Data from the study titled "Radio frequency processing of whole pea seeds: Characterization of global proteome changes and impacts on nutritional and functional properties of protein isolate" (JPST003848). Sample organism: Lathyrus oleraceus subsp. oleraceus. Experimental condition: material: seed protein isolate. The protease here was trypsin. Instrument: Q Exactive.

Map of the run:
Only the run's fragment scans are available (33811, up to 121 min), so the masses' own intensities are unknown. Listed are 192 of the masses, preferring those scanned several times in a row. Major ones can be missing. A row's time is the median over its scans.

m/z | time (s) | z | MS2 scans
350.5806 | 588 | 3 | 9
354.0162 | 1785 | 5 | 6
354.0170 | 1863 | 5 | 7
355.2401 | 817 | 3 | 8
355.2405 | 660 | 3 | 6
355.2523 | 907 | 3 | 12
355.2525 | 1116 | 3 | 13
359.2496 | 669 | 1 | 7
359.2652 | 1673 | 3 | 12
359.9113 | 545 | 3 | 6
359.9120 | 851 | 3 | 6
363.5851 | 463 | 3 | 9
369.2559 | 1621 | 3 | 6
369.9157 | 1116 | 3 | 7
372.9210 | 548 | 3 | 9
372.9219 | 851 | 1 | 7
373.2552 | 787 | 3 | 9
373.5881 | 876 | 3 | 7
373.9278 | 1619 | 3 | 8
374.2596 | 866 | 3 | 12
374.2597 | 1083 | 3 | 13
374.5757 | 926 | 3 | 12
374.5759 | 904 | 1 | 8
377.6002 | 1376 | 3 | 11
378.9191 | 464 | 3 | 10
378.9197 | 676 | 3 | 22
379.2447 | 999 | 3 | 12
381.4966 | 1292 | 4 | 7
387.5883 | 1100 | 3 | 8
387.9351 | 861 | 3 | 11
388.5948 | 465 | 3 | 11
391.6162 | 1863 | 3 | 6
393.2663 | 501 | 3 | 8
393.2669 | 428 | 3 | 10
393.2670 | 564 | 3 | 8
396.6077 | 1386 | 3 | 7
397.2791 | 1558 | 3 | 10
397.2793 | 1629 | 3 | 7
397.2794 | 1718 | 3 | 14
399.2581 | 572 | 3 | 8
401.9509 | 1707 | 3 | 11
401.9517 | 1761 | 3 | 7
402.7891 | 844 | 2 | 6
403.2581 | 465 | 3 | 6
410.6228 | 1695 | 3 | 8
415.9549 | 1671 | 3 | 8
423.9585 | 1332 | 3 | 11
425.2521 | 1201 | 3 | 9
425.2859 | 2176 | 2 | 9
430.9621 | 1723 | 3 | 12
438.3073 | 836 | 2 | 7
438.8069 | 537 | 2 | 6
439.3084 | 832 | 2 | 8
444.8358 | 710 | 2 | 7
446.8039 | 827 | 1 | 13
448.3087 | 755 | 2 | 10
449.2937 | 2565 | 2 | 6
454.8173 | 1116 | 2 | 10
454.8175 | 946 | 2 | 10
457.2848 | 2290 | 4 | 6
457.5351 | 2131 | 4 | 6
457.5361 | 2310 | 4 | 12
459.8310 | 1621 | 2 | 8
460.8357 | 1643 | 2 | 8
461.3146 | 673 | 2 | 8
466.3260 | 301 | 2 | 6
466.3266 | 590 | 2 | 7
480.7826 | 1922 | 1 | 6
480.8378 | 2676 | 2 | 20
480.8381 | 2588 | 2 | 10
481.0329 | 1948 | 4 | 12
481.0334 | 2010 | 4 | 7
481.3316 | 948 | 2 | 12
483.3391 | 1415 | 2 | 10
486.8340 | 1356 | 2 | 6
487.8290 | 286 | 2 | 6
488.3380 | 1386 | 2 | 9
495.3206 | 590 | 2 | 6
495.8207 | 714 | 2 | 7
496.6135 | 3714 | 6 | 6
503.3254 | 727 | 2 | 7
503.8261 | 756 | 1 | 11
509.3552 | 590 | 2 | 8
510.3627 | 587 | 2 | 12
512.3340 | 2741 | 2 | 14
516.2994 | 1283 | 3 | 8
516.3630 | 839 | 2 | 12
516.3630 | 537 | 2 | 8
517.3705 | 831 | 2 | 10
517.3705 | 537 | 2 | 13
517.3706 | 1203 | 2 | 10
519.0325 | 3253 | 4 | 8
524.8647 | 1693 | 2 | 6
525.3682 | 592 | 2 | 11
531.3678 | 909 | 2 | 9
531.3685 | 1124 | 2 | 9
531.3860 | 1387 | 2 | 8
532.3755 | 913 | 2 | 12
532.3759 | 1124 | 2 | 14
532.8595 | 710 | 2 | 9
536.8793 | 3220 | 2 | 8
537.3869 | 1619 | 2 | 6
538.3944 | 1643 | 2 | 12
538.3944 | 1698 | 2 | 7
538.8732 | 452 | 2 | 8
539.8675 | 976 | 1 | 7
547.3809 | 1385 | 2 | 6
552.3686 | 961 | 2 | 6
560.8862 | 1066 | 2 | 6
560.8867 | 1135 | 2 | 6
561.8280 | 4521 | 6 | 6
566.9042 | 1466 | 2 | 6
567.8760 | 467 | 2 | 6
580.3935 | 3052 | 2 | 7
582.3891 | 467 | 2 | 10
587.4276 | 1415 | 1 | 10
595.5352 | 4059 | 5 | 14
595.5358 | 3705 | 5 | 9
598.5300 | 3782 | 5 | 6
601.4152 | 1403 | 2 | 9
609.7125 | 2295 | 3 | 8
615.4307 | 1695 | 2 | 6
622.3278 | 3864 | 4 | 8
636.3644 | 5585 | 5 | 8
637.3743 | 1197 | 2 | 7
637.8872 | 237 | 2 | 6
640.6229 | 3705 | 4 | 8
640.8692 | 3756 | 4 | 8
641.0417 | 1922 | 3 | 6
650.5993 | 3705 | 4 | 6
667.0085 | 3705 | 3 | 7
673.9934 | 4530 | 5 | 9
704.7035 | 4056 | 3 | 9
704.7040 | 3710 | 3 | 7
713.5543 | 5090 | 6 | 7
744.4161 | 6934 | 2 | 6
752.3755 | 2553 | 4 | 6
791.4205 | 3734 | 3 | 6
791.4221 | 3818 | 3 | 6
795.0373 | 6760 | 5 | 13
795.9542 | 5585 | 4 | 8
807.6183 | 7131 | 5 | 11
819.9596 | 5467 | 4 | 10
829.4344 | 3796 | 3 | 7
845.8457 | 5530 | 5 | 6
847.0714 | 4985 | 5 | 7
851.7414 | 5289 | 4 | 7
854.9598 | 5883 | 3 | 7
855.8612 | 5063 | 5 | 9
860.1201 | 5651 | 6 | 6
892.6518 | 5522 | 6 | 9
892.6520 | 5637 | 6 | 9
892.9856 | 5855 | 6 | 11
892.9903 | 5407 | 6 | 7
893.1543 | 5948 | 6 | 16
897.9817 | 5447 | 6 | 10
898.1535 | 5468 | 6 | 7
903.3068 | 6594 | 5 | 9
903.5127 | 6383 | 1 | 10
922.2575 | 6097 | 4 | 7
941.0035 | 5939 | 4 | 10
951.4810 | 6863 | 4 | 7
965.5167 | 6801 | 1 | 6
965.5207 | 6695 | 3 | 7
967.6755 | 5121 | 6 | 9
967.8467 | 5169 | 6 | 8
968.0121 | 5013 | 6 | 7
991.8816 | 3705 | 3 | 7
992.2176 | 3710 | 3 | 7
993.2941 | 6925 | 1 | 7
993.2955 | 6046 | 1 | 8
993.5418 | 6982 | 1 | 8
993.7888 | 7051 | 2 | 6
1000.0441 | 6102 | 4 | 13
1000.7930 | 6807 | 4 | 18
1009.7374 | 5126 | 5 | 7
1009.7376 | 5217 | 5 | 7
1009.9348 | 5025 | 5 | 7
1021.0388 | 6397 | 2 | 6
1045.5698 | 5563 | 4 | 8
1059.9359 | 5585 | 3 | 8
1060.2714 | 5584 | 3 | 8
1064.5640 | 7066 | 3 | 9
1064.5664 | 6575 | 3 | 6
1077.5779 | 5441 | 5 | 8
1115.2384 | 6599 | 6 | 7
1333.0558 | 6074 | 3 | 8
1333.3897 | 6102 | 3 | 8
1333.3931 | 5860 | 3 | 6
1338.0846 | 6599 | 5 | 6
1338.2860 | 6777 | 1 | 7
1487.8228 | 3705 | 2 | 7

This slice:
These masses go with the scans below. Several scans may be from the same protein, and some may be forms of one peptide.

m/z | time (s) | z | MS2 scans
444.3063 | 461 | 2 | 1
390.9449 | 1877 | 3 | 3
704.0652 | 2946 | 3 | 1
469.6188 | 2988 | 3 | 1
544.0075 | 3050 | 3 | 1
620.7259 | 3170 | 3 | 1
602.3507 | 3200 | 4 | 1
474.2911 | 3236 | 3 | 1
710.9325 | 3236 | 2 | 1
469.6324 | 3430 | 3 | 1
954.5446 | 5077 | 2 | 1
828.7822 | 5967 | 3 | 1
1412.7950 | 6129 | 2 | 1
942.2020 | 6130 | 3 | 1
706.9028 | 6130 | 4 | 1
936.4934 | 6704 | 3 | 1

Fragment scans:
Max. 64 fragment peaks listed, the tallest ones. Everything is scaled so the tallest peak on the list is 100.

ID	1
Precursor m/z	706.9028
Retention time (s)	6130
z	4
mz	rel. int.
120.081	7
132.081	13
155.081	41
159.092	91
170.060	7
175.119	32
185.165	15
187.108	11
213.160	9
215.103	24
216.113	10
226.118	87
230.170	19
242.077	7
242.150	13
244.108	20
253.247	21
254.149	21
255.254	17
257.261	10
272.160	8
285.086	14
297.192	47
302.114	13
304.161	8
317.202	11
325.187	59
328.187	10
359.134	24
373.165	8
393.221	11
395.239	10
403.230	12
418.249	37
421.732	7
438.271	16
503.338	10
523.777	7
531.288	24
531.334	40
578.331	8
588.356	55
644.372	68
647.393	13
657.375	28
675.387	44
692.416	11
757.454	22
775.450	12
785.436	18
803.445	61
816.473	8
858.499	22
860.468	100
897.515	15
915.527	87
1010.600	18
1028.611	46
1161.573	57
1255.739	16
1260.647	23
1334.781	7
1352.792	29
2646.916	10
ID: (tmt)-STLGSQGWDVIVPGAVLGTLLQVER - almost certain
Source protein: CBM20 domain-containing protein (KIW84_066600, A0A9D4WIK2)
Peak labels:
  860.468 b7
  159.092 imm. W
  226.118 PGA internal
  915.527 y8
  644.372 y5
  803.445 b6
  325.187 VPGA internal
  1161.573 b9
  588.356 b4
  1028.611 y9
  675.387 b5
  155.081 PG internal
  531.334 b3
  418.249 b2
  175.119 y1
  1352.792 y13
  657.375 b5-H2O
  531.288 y4
  359.134 GWD internal
  215.103 DV internal
  1260.647 b10
  858.499 y7
  757.454 y6
  254.149 VPG internal
  244.108 GW internal
  230.170 tag ion
  785.436 b6-H2O
  1010.600 y9-H2O
  1255.739 y12
  438.271 PGAVL internal
  185.165 VI-CO internal
  897.515 y8-H2O
  647.393 a5
  302.114 WD internal
  242.150 LQ internal
  775.450 a6
  403.230 y3
  317.202 b1
  187.108 DV-CO internal
  503.338 a3
  216.113 GW-CO internal
  328.187 DVI internal
  213.160 VI internal
  272.160 TLG internal
  304.161 y2
  1334.781 y13-H2O

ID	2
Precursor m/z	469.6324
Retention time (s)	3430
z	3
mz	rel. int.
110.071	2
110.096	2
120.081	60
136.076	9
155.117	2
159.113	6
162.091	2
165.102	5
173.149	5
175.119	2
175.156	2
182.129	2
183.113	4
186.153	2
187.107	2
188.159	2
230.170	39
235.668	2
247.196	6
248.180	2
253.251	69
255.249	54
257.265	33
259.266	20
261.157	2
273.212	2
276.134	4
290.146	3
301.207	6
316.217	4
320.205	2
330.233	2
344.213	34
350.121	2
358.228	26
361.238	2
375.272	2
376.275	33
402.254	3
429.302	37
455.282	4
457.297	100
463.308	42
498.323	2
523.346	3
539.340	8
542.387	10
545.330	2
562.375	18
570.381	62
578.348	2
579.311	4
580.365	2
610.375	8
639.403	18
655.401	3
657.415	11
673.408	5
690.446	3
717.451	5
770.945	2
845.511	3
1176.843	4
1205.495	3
ID: (tmt)-AGVIFQVSK(tmt) - almost certain
Source protein: CBM20 domain-containing protein (KIW84_066600, A0A9D4WIK2)
Peak labels:
  457.297 b3
  570.381 b4
  120.081 imm. F
  463.308 y2
  230.170 tag ion
  429.302 a3
  376.275 y1
  358.228 b2
  562.375 y3
  542.387 a4
  301.207 b1
  159.113 VS-CO internal
  673.408 y4-NH3
  717.451 b5
  276.134 FQ internal
  845.511 b6
  545.330 y8-NH3++
  330.233 a2
  273.212 a1
  187.107 VS internal
  261.157 IF internal

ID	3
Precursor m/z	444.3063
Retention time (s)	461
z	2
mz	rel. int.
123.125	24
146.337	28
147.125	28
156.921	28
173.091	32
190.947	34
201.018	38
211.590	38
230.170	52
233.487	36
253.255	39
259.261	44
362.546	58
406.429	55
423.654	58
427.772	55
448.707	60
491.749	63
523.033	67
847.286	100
ID: unassigned

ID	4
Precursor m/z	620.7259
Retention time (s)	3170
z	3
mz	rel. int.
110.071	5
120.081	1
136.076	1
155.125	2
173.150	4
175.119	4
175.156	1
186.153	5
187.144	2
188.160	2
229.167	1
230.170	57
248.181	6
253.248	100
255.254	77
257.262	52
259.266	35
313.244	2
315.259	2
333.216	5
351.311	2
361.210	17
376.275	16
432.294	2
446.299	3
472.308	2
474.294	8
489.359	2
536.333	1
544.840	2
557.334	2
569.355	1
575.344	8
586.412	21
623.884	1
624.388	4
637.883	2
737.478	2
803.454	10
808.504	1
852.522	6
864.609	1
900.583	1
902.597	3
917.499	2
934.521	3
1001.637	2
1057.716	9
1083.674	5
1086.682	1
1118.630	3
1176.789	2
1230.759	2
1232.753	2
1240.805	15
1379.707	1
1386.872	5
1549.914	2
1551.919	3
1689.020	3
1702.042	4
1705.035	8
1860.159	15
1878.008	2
ID: (tmt)-MITIDNK(tmt)PIK(tmt) - almost certain
Source protein: Ras- protein RABB1c (KIW84_014713, A0A9D5GZL6)
Peak labels:
  230.170 tag ion
  586.412 y3
  361.210 b1
  376.275 y1
  1860.159 precursor
  803.454 b5
  1057.716 y5
  575.344 b3
  474.294 b2
  333.216 a1
  1386.872 y8
  446.299 a2
  637.883 b7++
  917.499 b6
  489.359 y2
  557.334 b3-H2O

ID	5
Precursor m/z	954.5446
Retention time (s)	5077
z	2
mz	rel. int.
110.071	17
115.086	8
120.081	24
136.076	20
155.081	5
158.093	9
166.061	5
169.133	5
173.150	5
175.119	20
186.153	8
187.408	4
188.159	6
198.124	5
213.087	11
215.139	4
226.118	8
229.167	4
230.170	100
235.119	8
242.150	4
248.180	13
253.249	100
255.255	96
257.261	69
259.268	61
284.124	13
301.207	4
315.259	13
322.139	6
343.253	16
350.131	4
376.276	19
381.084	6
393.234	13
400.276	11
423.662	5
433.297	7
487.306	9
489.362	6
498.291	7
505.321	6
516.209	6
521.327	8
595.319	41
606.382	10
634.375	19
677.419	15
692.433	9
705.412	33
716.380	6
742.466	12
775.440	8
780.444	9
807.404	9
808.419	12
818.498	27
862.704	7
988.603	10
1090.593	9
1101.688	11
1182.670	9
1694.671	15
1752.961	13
ID: (tmt)-LGSFALIGLPDAYSVR - almost certain
Source protein: 3-isopropylmalate dehydratase (KIW84_077062, A0A9D5A355)
Peak labels:
  230.170 tag ion
  595.319 y5
  705.412 b5
  818.498 b6
  120.081 imm. F
  136.076 imm. Y
  175.119 y1
  634.375 b4
  343.253 b1
  677.419 a5
  284.124 PDA internal
  315.259 a1
  1101.688 b9
  400.276 b2
  988.603 b8
  606.382 a4
  807.404 y7
  487.306 b3
  158.093 y1-NH3
  1090.593 y10
  322.139 AYS internal

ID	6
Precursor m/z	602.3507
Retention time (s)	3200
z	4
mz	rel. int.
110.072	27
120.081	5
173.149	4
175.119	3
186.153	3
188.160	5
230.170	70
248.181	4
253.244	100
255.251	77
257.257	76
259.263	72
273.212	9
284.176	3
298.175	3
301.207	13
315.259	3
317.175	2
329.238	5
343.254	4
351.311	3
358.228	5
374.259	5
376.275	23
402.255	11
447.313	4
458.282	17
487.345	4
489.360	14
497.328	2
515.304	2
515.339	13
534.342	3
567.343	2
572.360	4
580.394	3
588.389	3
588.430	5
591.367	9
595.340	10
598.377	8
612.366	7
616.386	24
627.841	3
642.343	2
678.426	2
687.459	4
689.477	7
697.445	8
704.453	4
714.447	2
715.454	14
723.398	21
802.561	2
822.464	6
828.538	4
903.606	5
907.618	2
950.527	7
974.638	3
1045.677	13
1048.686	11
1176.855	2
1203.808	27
ID: (tmt)-LDHQVQFGQHVALLGSAK(tmt) - almost certain
Source protein: CBM20 domain-containing protein (KIW84_066600, A0A9D4WIK2)
Peak labels:
  230.170 tag ion
  110.072 imm. H
  376.275 y1
  723.398 b4
  458.282 b2
  595.340 b3
  591.367 y4
  950.527 b6
  822.464 b5
  120.081 imm. F
  343.254 b1
  704.453 y5
  447.313 y2
  534.342 y3
  315.259 a1
  298.175 b3++
  567.343 a3
Probably mixed in: (tmt)-ATLTVLK(tmt) (2+), giving b2 402.255, y2 489.360, b3 515.339, y3 588.430, b4 616.386, y4 689.477, b5 715.454, y5 802.561, b6 828.538, y6 903.606

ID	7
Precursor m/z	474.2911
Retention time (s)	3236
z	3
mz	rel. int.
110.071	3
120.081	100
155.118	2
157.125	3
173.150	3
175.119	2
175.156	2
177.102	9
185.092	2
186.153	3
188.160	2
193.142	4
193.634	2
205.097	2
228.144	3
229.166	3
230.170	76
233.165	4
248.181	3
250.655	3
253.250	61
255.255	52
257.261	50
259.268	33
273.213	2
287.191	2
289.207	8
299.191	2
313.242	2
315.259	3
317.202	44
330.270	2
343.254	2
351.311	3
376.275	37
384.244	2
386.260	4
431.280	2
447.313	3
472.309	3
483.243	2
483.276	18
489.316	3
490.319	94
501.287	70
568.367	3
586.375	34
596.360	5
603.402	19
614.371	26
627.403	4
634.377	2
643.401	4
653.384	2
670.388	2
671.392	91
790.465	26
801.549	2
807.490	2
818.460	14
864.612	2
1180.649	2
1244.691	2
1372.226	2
ID: (tmt)-SPSIGFINK(tmt) - almost certain
Source protein: E2 ubiquitin-conjugating enzyme (KIW84_045300, A0A9D5AU18)
Peak labels:
  120.081 imm. F
  490.319 y2
  671.392 b5
  230.170 tag ion
  501.287 b3
  317.202 b1
  376.275 y1
  586.375 y3-NH3
  614.371 b4
  790.465 y5-NH3
  603.402 y3
  483.276 b3-H2O
  818.460 b6
  177.102 GF-CO internal
  289.207 a1
  596.360 b4-H2O
  643.401 a5
  386.260 a2
  472.309 y2-H2O
  185.092 PS internal
  807.490 y5
  653.384 b5-H2O
  205.097 GF internal

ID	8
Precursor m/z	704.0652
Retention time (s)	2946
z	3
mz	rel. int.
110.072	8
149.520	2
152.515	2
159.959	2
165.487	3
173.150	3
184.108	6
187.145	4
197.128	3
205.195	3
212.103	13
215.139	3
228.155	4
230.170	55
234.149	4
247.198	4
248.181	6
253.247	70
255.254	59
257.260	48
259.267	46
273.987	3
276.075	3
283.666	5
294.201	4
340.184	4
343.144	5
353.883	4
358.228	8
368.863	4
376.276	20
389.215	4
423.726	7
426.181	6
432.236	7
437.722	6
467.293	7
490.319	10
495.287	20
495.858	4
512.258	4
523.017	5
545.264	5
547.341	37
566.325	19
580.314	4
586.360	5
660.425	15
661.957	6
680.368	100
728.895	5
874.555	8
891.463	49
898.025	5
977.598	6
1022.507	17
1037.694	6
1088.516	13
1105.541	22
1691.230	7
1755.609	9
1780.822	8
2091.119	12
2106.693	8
ID: (tmt)-QHANPNMTITLIGNK(tmt) - almost certain
Source protein: a variant or close relative of Ras- protein RABB1c (KIW84_014713, A0A9D5GZL6)
Peak labels:
  680.368 b4
  230.170 tag ion
  891.463 b6
  547.341 y3
  1105.541 b8-H2O
  376.276 y1
  495.287 b2
  566.325 b3
  1022.507 b7
  660.425 y4
  212.103 NP internal
  490.319 y2
  110.072 imm. H
  358.228 b1
  874.555 y6
  467.293 a2
  437.722 b6-NH3++
  184.108 NP-CO internal
  283.666 b3++
  343.144 PNM internal
  389.215 b5++
  187.145 TI-CO internal
  215.139 TI internal
  197.128 TI-H2O internal

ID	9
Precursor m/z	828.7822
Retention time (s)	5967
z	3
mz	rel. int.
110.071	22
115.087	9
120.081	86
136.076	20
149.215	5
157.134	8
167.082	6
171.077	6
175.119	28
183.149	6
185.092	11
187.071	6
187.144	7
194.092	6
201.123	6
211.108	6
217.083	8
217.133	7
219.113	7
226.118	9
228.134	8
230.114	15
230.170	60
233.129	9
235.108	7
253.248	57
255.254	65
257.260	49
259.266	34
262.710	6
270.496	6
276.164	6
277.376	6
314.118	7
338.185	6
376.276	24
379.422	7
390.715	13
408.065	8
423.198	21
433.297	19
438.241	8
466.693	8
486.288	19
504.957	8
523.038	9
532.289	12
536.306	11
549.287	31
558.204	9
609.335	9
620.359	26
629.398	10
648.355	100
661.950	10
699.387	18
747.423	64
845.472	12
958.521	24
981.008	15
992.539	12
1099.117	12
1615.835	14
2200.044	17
ID: (tmt)-FDGVVQTLAFANFSEELIVR - highly likely
Source protein: CBM20 domain-containing protein (KIW84_066600, A0A9D4WIK2)
Peak labels:
  648.355 b4
  120.081 imm. F
  747.423 b5
  230.170 tag ion
  549.287 b3
  175.119 y1
  620.359 a4
  958.521 b7-H2O
  992.539 y8
  845.472 y7
  629.398 y5

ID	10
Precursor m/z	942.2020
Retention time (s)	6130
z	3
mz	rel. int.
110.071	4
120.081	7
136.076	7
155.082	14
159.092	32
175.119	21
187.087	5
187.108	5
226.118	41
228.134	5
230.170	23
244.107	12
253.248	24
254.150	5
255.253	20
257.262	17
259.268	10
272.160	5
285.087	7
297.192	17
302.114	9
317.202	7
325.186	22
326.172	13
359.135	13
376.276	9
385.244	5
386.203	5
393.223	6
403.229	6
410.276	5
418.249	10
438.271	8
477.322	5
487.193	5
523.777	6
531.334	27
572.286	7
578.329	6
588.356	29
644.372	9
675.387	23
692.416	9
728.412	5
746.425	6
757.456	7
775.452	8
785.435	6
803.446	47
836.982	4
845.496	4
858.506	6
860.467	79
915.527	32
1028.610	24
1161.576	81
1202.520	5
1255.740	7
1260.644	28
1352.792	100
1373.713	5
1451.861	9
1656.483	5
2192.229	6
The same neutral mass as scan 1, at another charge and at about the same time. The peaks in common include that scan's y3, y5, y6, y7, y8, y9, y12 and y13.
ID: (tmt)-STLGSQGWDVIVPGAVLGTLLQVER - almost certain
Source protein: CBM20 domain-containing protein (KIW84_066600, A0A9D4WIK2)
Peak labels:
  1352.792 y13
  1161.576 b9
  860.467 b7
  803.446 b6
  226.118 PGA internal
  159.092 imm. W
  915.527 y8
  588.356 b4
  1260.644 b10
  531.334 b3
  1028.610 y9
  230.170 tag ion
  675.387 b5
  325.186 VPGA internal
  175.119 y1
  155.082 PG internal
  359.135 GWD internal
  244.107 GW internal
  418.249 b2
  302.114 WD internal
  1451.861 y14
  644.372 y5
  775.452 a6
  438.271 PGAVL internal
  757.456 y6
  1255.740 y12
  317.202 b1
  403.229 y3
  785.435 b6-H2O
  858.506 y7
  228.134 QV internal
  487.193 QGWD internal
  272.160 TLG internal
  385.244 LGTL internal
  386.203 y3-NH3
  254.150 VPG internal

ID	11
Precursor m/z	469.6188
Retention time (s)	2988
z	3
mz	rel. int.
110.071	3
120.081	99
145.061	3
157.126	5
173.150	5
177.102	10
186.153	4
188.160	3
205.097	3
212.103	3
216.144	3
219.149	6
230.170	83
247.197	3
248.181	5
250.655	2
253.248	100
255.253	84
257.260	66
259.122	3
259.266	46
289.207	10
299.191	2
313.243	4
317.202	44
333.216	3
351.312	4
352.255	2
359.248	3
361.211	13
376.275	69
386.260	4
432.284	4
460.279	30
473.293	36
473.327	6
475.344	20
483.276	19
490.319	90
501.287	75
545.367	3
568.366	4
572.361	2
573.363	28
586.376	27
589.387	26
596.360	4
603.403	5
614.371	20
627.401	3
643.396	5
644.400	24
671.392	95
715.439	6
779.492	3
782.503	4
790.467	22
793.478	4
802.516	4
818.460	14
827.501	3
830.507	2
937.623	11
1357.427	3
ID: (tmt)-SPSIGFVNK(tmt) - almost certain
Source protein: E2 ubiquitin-conjugating enzyme (KIW84_041803, A0A9D4XBA9)
Peak labels:
  120.081 imm. F
  671.392 b5
  490.319 y2
  230.170 tag ion
  501.287 b3
  376.275 y1
  317.202 b1
  473.293 a3
  586.376 a4
  589.387 y3
  790.467 a6
  614.371 b4
  483.276 b3-H2O
  818.460 b6
  289.207 a1
  177.102 GF-CO internal
  643.396 a5
  596.360 b4-H2O
  386.260 a2
  793.478 y5
  359.248 y1-NH3
  205.097 GF internal
  572.361 y3-NH3

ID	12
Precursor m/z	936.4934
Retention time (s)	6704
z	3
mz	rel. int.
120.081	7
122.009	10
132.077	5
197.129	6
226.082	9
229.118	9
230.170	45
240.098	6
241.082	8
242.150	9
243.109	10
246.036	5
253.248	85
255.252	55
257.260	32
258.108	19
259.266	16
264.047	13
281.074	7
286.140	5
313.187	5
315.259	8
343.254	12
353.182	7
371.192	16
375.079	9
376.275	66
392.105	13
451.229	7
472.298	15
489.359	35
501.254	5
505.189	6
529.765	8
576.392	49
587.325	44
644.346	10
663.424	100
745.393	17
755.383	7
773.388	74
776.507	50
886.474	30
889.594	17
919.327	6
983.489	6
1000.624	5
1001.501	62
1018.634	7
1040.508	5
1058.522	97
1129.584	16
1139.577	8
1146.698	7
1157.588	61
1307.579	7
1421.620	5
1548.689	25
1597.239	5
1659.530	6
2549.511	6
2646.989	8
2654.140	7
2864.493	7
ID: [+229.1629]-LEDGELDGVC[+45.9877]NQLQELISSLK[+229.1629] - highly likely
Source protein: CBM20 domain-containing protein (KIW84_066600, A0A9D4WIK2)
Peak labels:
  663.424 y4
  1058.522 b8
  773.388 b5
  376.275 y1
  1001.501 b7
  1157.588 b9
  776.507 y5
  576.392 y3
  230.170 tag ion
  587.325 b3
  489.359 y2
  886.474 b6
  1548.689 b12
  258.108 QE internal
  889.594 y6
  745.393 a5
  371.192 LQE internal
  472.298 b2
  264.047 C[+45.9877]N internal
  392.105 C[+45.9877]NQ internal
  343.254 b1
  243.109 NQ internal
  644.346 b4
  229.118 LD internal
  242.150 QL internal
  315.259 a1
  1139.577 b9-H2O
  353.182 LQE-H2O internal
  755.383 b5-H2O
  1018.634 y7
  1146.698 y8
  505.189 C[+45.9877]NQL internal
  240.098 QE-H2O internal
  983.489 b7-H2O
  1000.624 y7-H2O
  286.140 LDG internal
  1040.508 b8-H2O

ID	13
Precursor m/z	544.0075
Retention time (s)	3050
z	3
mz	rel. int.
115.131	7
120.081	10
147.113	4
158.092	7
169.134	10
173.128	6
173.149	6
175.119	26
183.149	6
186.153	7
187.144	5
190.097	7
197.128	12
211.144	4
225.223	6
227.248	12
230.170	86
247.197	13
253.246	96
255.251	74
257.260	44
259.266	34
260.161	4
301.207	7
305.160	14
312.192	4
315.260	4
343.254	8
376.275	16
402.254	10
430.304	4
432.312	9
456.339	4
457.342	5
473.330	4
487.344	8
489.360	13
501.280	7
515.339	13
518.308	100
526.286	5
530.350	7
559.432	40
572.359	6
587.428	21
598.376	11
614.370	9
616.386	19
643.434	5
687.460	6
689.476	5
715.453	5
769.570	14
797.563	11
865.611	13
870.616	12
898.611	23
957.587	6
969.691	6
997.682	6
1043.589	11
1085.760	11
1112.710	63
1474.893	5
ID: (tmt)-K(tmt)PLTVDPVFR - almost certain
Source protein: a variant or close relative of CBM20 domain-containing protein (KIW84_066600, A0A9D4WIK2)
Peak labels:
  518.308 y4
  230.170 tag ion
  1112.710 b6
  559.432 a1
  175.119 y1
  898.611 b4
  587.428 b1
  305.160 y2-NH3
  769.570 a3
  870.616 a4
  1043.589 y9
  797.563 b3
  120.081 imm. F
  158.092 y1-NH3
  501.280 y4-NH3
  997.682 b5
  969.691 a5
  526.286 PLTVD internal
  312.192 PLT internal

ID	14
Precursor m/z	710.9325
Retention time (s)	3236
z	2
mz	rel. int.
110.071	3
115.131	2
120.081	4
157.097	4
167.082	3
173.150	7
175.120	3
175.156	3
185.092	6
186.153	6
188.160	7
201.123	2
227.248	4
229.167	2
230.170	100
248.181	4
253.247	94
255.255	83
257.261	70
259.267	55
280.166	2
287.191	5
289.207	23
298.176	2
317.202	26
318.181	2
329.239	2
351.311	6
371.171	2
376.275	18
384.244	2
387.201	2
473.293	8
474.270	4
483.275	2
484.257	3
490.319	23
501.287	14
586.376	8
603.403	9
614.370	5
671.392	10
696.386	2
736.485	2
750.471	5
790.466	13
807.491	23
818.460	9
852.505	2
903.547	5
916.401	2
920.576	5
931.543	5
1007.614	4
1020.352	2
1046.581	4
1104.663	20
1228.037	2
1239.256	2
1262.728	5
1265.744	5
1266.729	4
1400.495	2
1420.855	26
Same neutral mass as scan 7, at another charge and at about the same time. Shared peaks include scan 7's b3, b4, b5, b6, y1, y2, y3 and y5.
ID: (tmt)-SPSIGFINK(tmt) - almost certain
Source protein: E2 ubiquitin-conjugating enzyme (KIW84_045300, A0A9D5AU18)
Peak labels:
  230.170 tag ion
  1420.855 precursor
  317.202 b1
  490.319 y2
  807.491 y5
  289.207 a1
  1104.663 y8
  376.275 y1
  501.287 b3
  790.466 y5-NH3
  671.392 b5
  818.460 b6
  603.403 y3
  473.293 a3
  586.376 y3-NH3
  931.543 b7
  750.471 y4
  920.576 y6
  903.547 y6-NH3
  614.370 b4
  1007.614 y7
  120.081 imm. F
  280.166 PSI-H2O internal
  483.275 b3-H2O
  318.181 IGF internal
  298.176 PSI internal

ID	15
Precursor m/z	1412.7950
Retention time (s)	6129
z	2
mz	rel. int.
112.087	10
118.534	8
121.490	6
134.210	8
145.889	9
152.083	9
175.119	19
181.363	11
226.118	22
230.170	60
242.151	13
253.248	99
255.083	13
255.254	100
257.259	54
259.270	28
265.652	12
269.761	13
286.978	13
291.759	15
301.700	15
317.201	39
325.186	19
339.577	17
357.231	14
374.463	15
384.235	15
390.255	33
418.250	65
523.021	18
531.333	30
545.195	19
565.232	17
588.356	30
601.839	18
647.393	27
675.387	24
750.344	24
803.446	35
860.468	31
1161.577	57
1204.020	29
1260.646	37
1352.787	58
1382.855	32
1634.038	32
The same neutral mass as scan 1, in a different charge state and at about the same time. The peaks in common include that scan's b4, b5, b6, b7, b9, b10, y1 and y13.
ID: (tmt)-STLGSQGWDVIVPGAVLGTLLQVER - highly likely
Source protein: CBM20 domain-containing protein (KIW84_066600, A0A9D4WIK2)
Peak labels:
  418.250 b2
  230.170 tag ion
  1352.787 y13
  1161.577 b9
  317.201 b1
  1260.646 b10
  803.446 b6
  390.255 a2
  860.468 b7
  531.333 b3
  588.356 b4
  647.393 a5
  675.387 b5
  226.118 PGA internal
  175.119 y1
  325.186 VPGA internal
  112.087 imm. R-NH3

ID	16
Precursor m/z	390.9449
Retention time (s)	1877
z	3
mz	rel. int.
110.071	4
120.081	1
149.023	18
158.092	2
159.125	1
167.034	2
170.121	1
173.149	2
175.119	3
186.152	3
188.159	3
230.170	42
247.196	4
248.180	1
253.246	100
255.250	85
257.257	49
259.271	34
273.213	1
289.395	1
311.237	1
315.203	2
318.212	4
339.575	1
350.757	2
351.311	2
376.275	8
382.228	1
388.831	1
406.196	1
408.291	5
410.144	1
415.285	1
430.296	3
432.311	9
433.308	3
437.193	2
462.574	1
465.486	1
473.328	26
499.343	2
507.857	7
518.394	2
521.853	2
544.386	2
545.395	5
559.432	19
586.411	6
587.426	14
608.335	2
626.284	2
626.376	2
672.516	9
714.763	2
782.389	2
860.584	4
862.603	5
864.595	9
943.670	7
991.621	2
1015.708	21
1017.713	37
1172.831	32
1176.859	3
ID: unassigned

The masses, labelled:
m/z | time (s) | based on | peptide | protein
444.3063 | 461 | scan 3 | unknown | -
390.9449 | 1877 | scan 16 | unknown | -
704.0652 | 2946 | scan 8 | (tmt)-QHANPNMTITLIGNK(tmt) | a variant or close relative of Ras- protein RABB1c (A0A9D5GZL6)
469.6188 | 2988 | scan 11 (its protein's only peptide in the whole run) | (tmt)-SPSIGFVNK(tmt) | E2 ubiquitin-conjugating enzyme (A0A9D4XBA9) (rests on one peptide)
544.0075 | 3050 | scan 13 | (tmt)-K(tmt)PLTVDPVFR | a variant or close relative of CBM20 domain-containing protein (A0A9D4WIK2)
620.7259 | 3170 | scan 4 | (tmt)-MITIDNK(tmt)PIK(tmt) | Ras- protein RABB1c (A0A9D5GZL6)
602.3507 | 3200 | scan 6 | (tmt)-LDHQVQFGQHVALLGSAK(tmt) | CBM20 domain-containing protein (A0A9D4WIK2)
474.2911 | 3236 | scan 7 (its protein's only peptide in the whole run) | (tmt)-SPSIGFINK(tmt) | E2 ubiquitin-conjugating enzyme (A0A9D5AU18) (rests on one peptide)
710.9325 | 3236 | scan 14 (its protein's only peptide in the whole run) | (tmt)-SPSIGFINK(tmt) | E2 ubiquitin-conjugating enzyme (A0A9D5AU18) (rests on one peptide)
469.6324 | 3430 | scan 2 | (tmt)-AGVIFQVSK(tmt) | CBM20 domain-containing protein (A0A9D4WIK2)
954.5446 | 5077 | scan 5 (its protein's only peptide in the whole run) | (tmt)-LGSFALIGLPDAYSVR | 3-isopropylmalate dehydratase (A0A9D5A355) (rests on one peptide)
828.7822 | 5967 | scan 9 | (tmt)-FDGVVQTLAFANFSEELIVR | CBM20 domain-containing protein (A0A9D4WIK2)
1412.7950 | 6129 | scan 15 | (tmt)-STLGSQGWDVIVPGAVLGTLLQVER | CBM20 domain-containing protein (A0A9D4WIK2)
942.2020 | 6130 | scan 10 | (tmt)-STLGSQGWDVIVPGAVLGTLLQVER | CBM20 domain-containing protein (A0A9D4WIK2)
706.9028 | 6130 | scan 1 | (tmt)-STLGSQGWDVIVPGAVLGTLLQVER | CBM20 domain-containing protein (A0A9D4WIK2)
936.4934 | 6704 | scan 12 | [+229.1629]-LEDGELDGVC[+45.9877]NQLQELISSLK[+229.1629] | CBM20 domain-containing protein (A0A9D4WIK2)

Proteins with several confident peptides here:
- Scans 1, 2, 6, 9, 10, 12, 13 and 15: 6 peptides of CBM20 domain-containing protein (KIW84_066600, A0A9D4WIK2) or of its close relatives.
- Scans 4 and 8: 2 peptides of Ras- protein RABB1c (KIW84_014713, A0A9D5GZL6) or of its close relatives.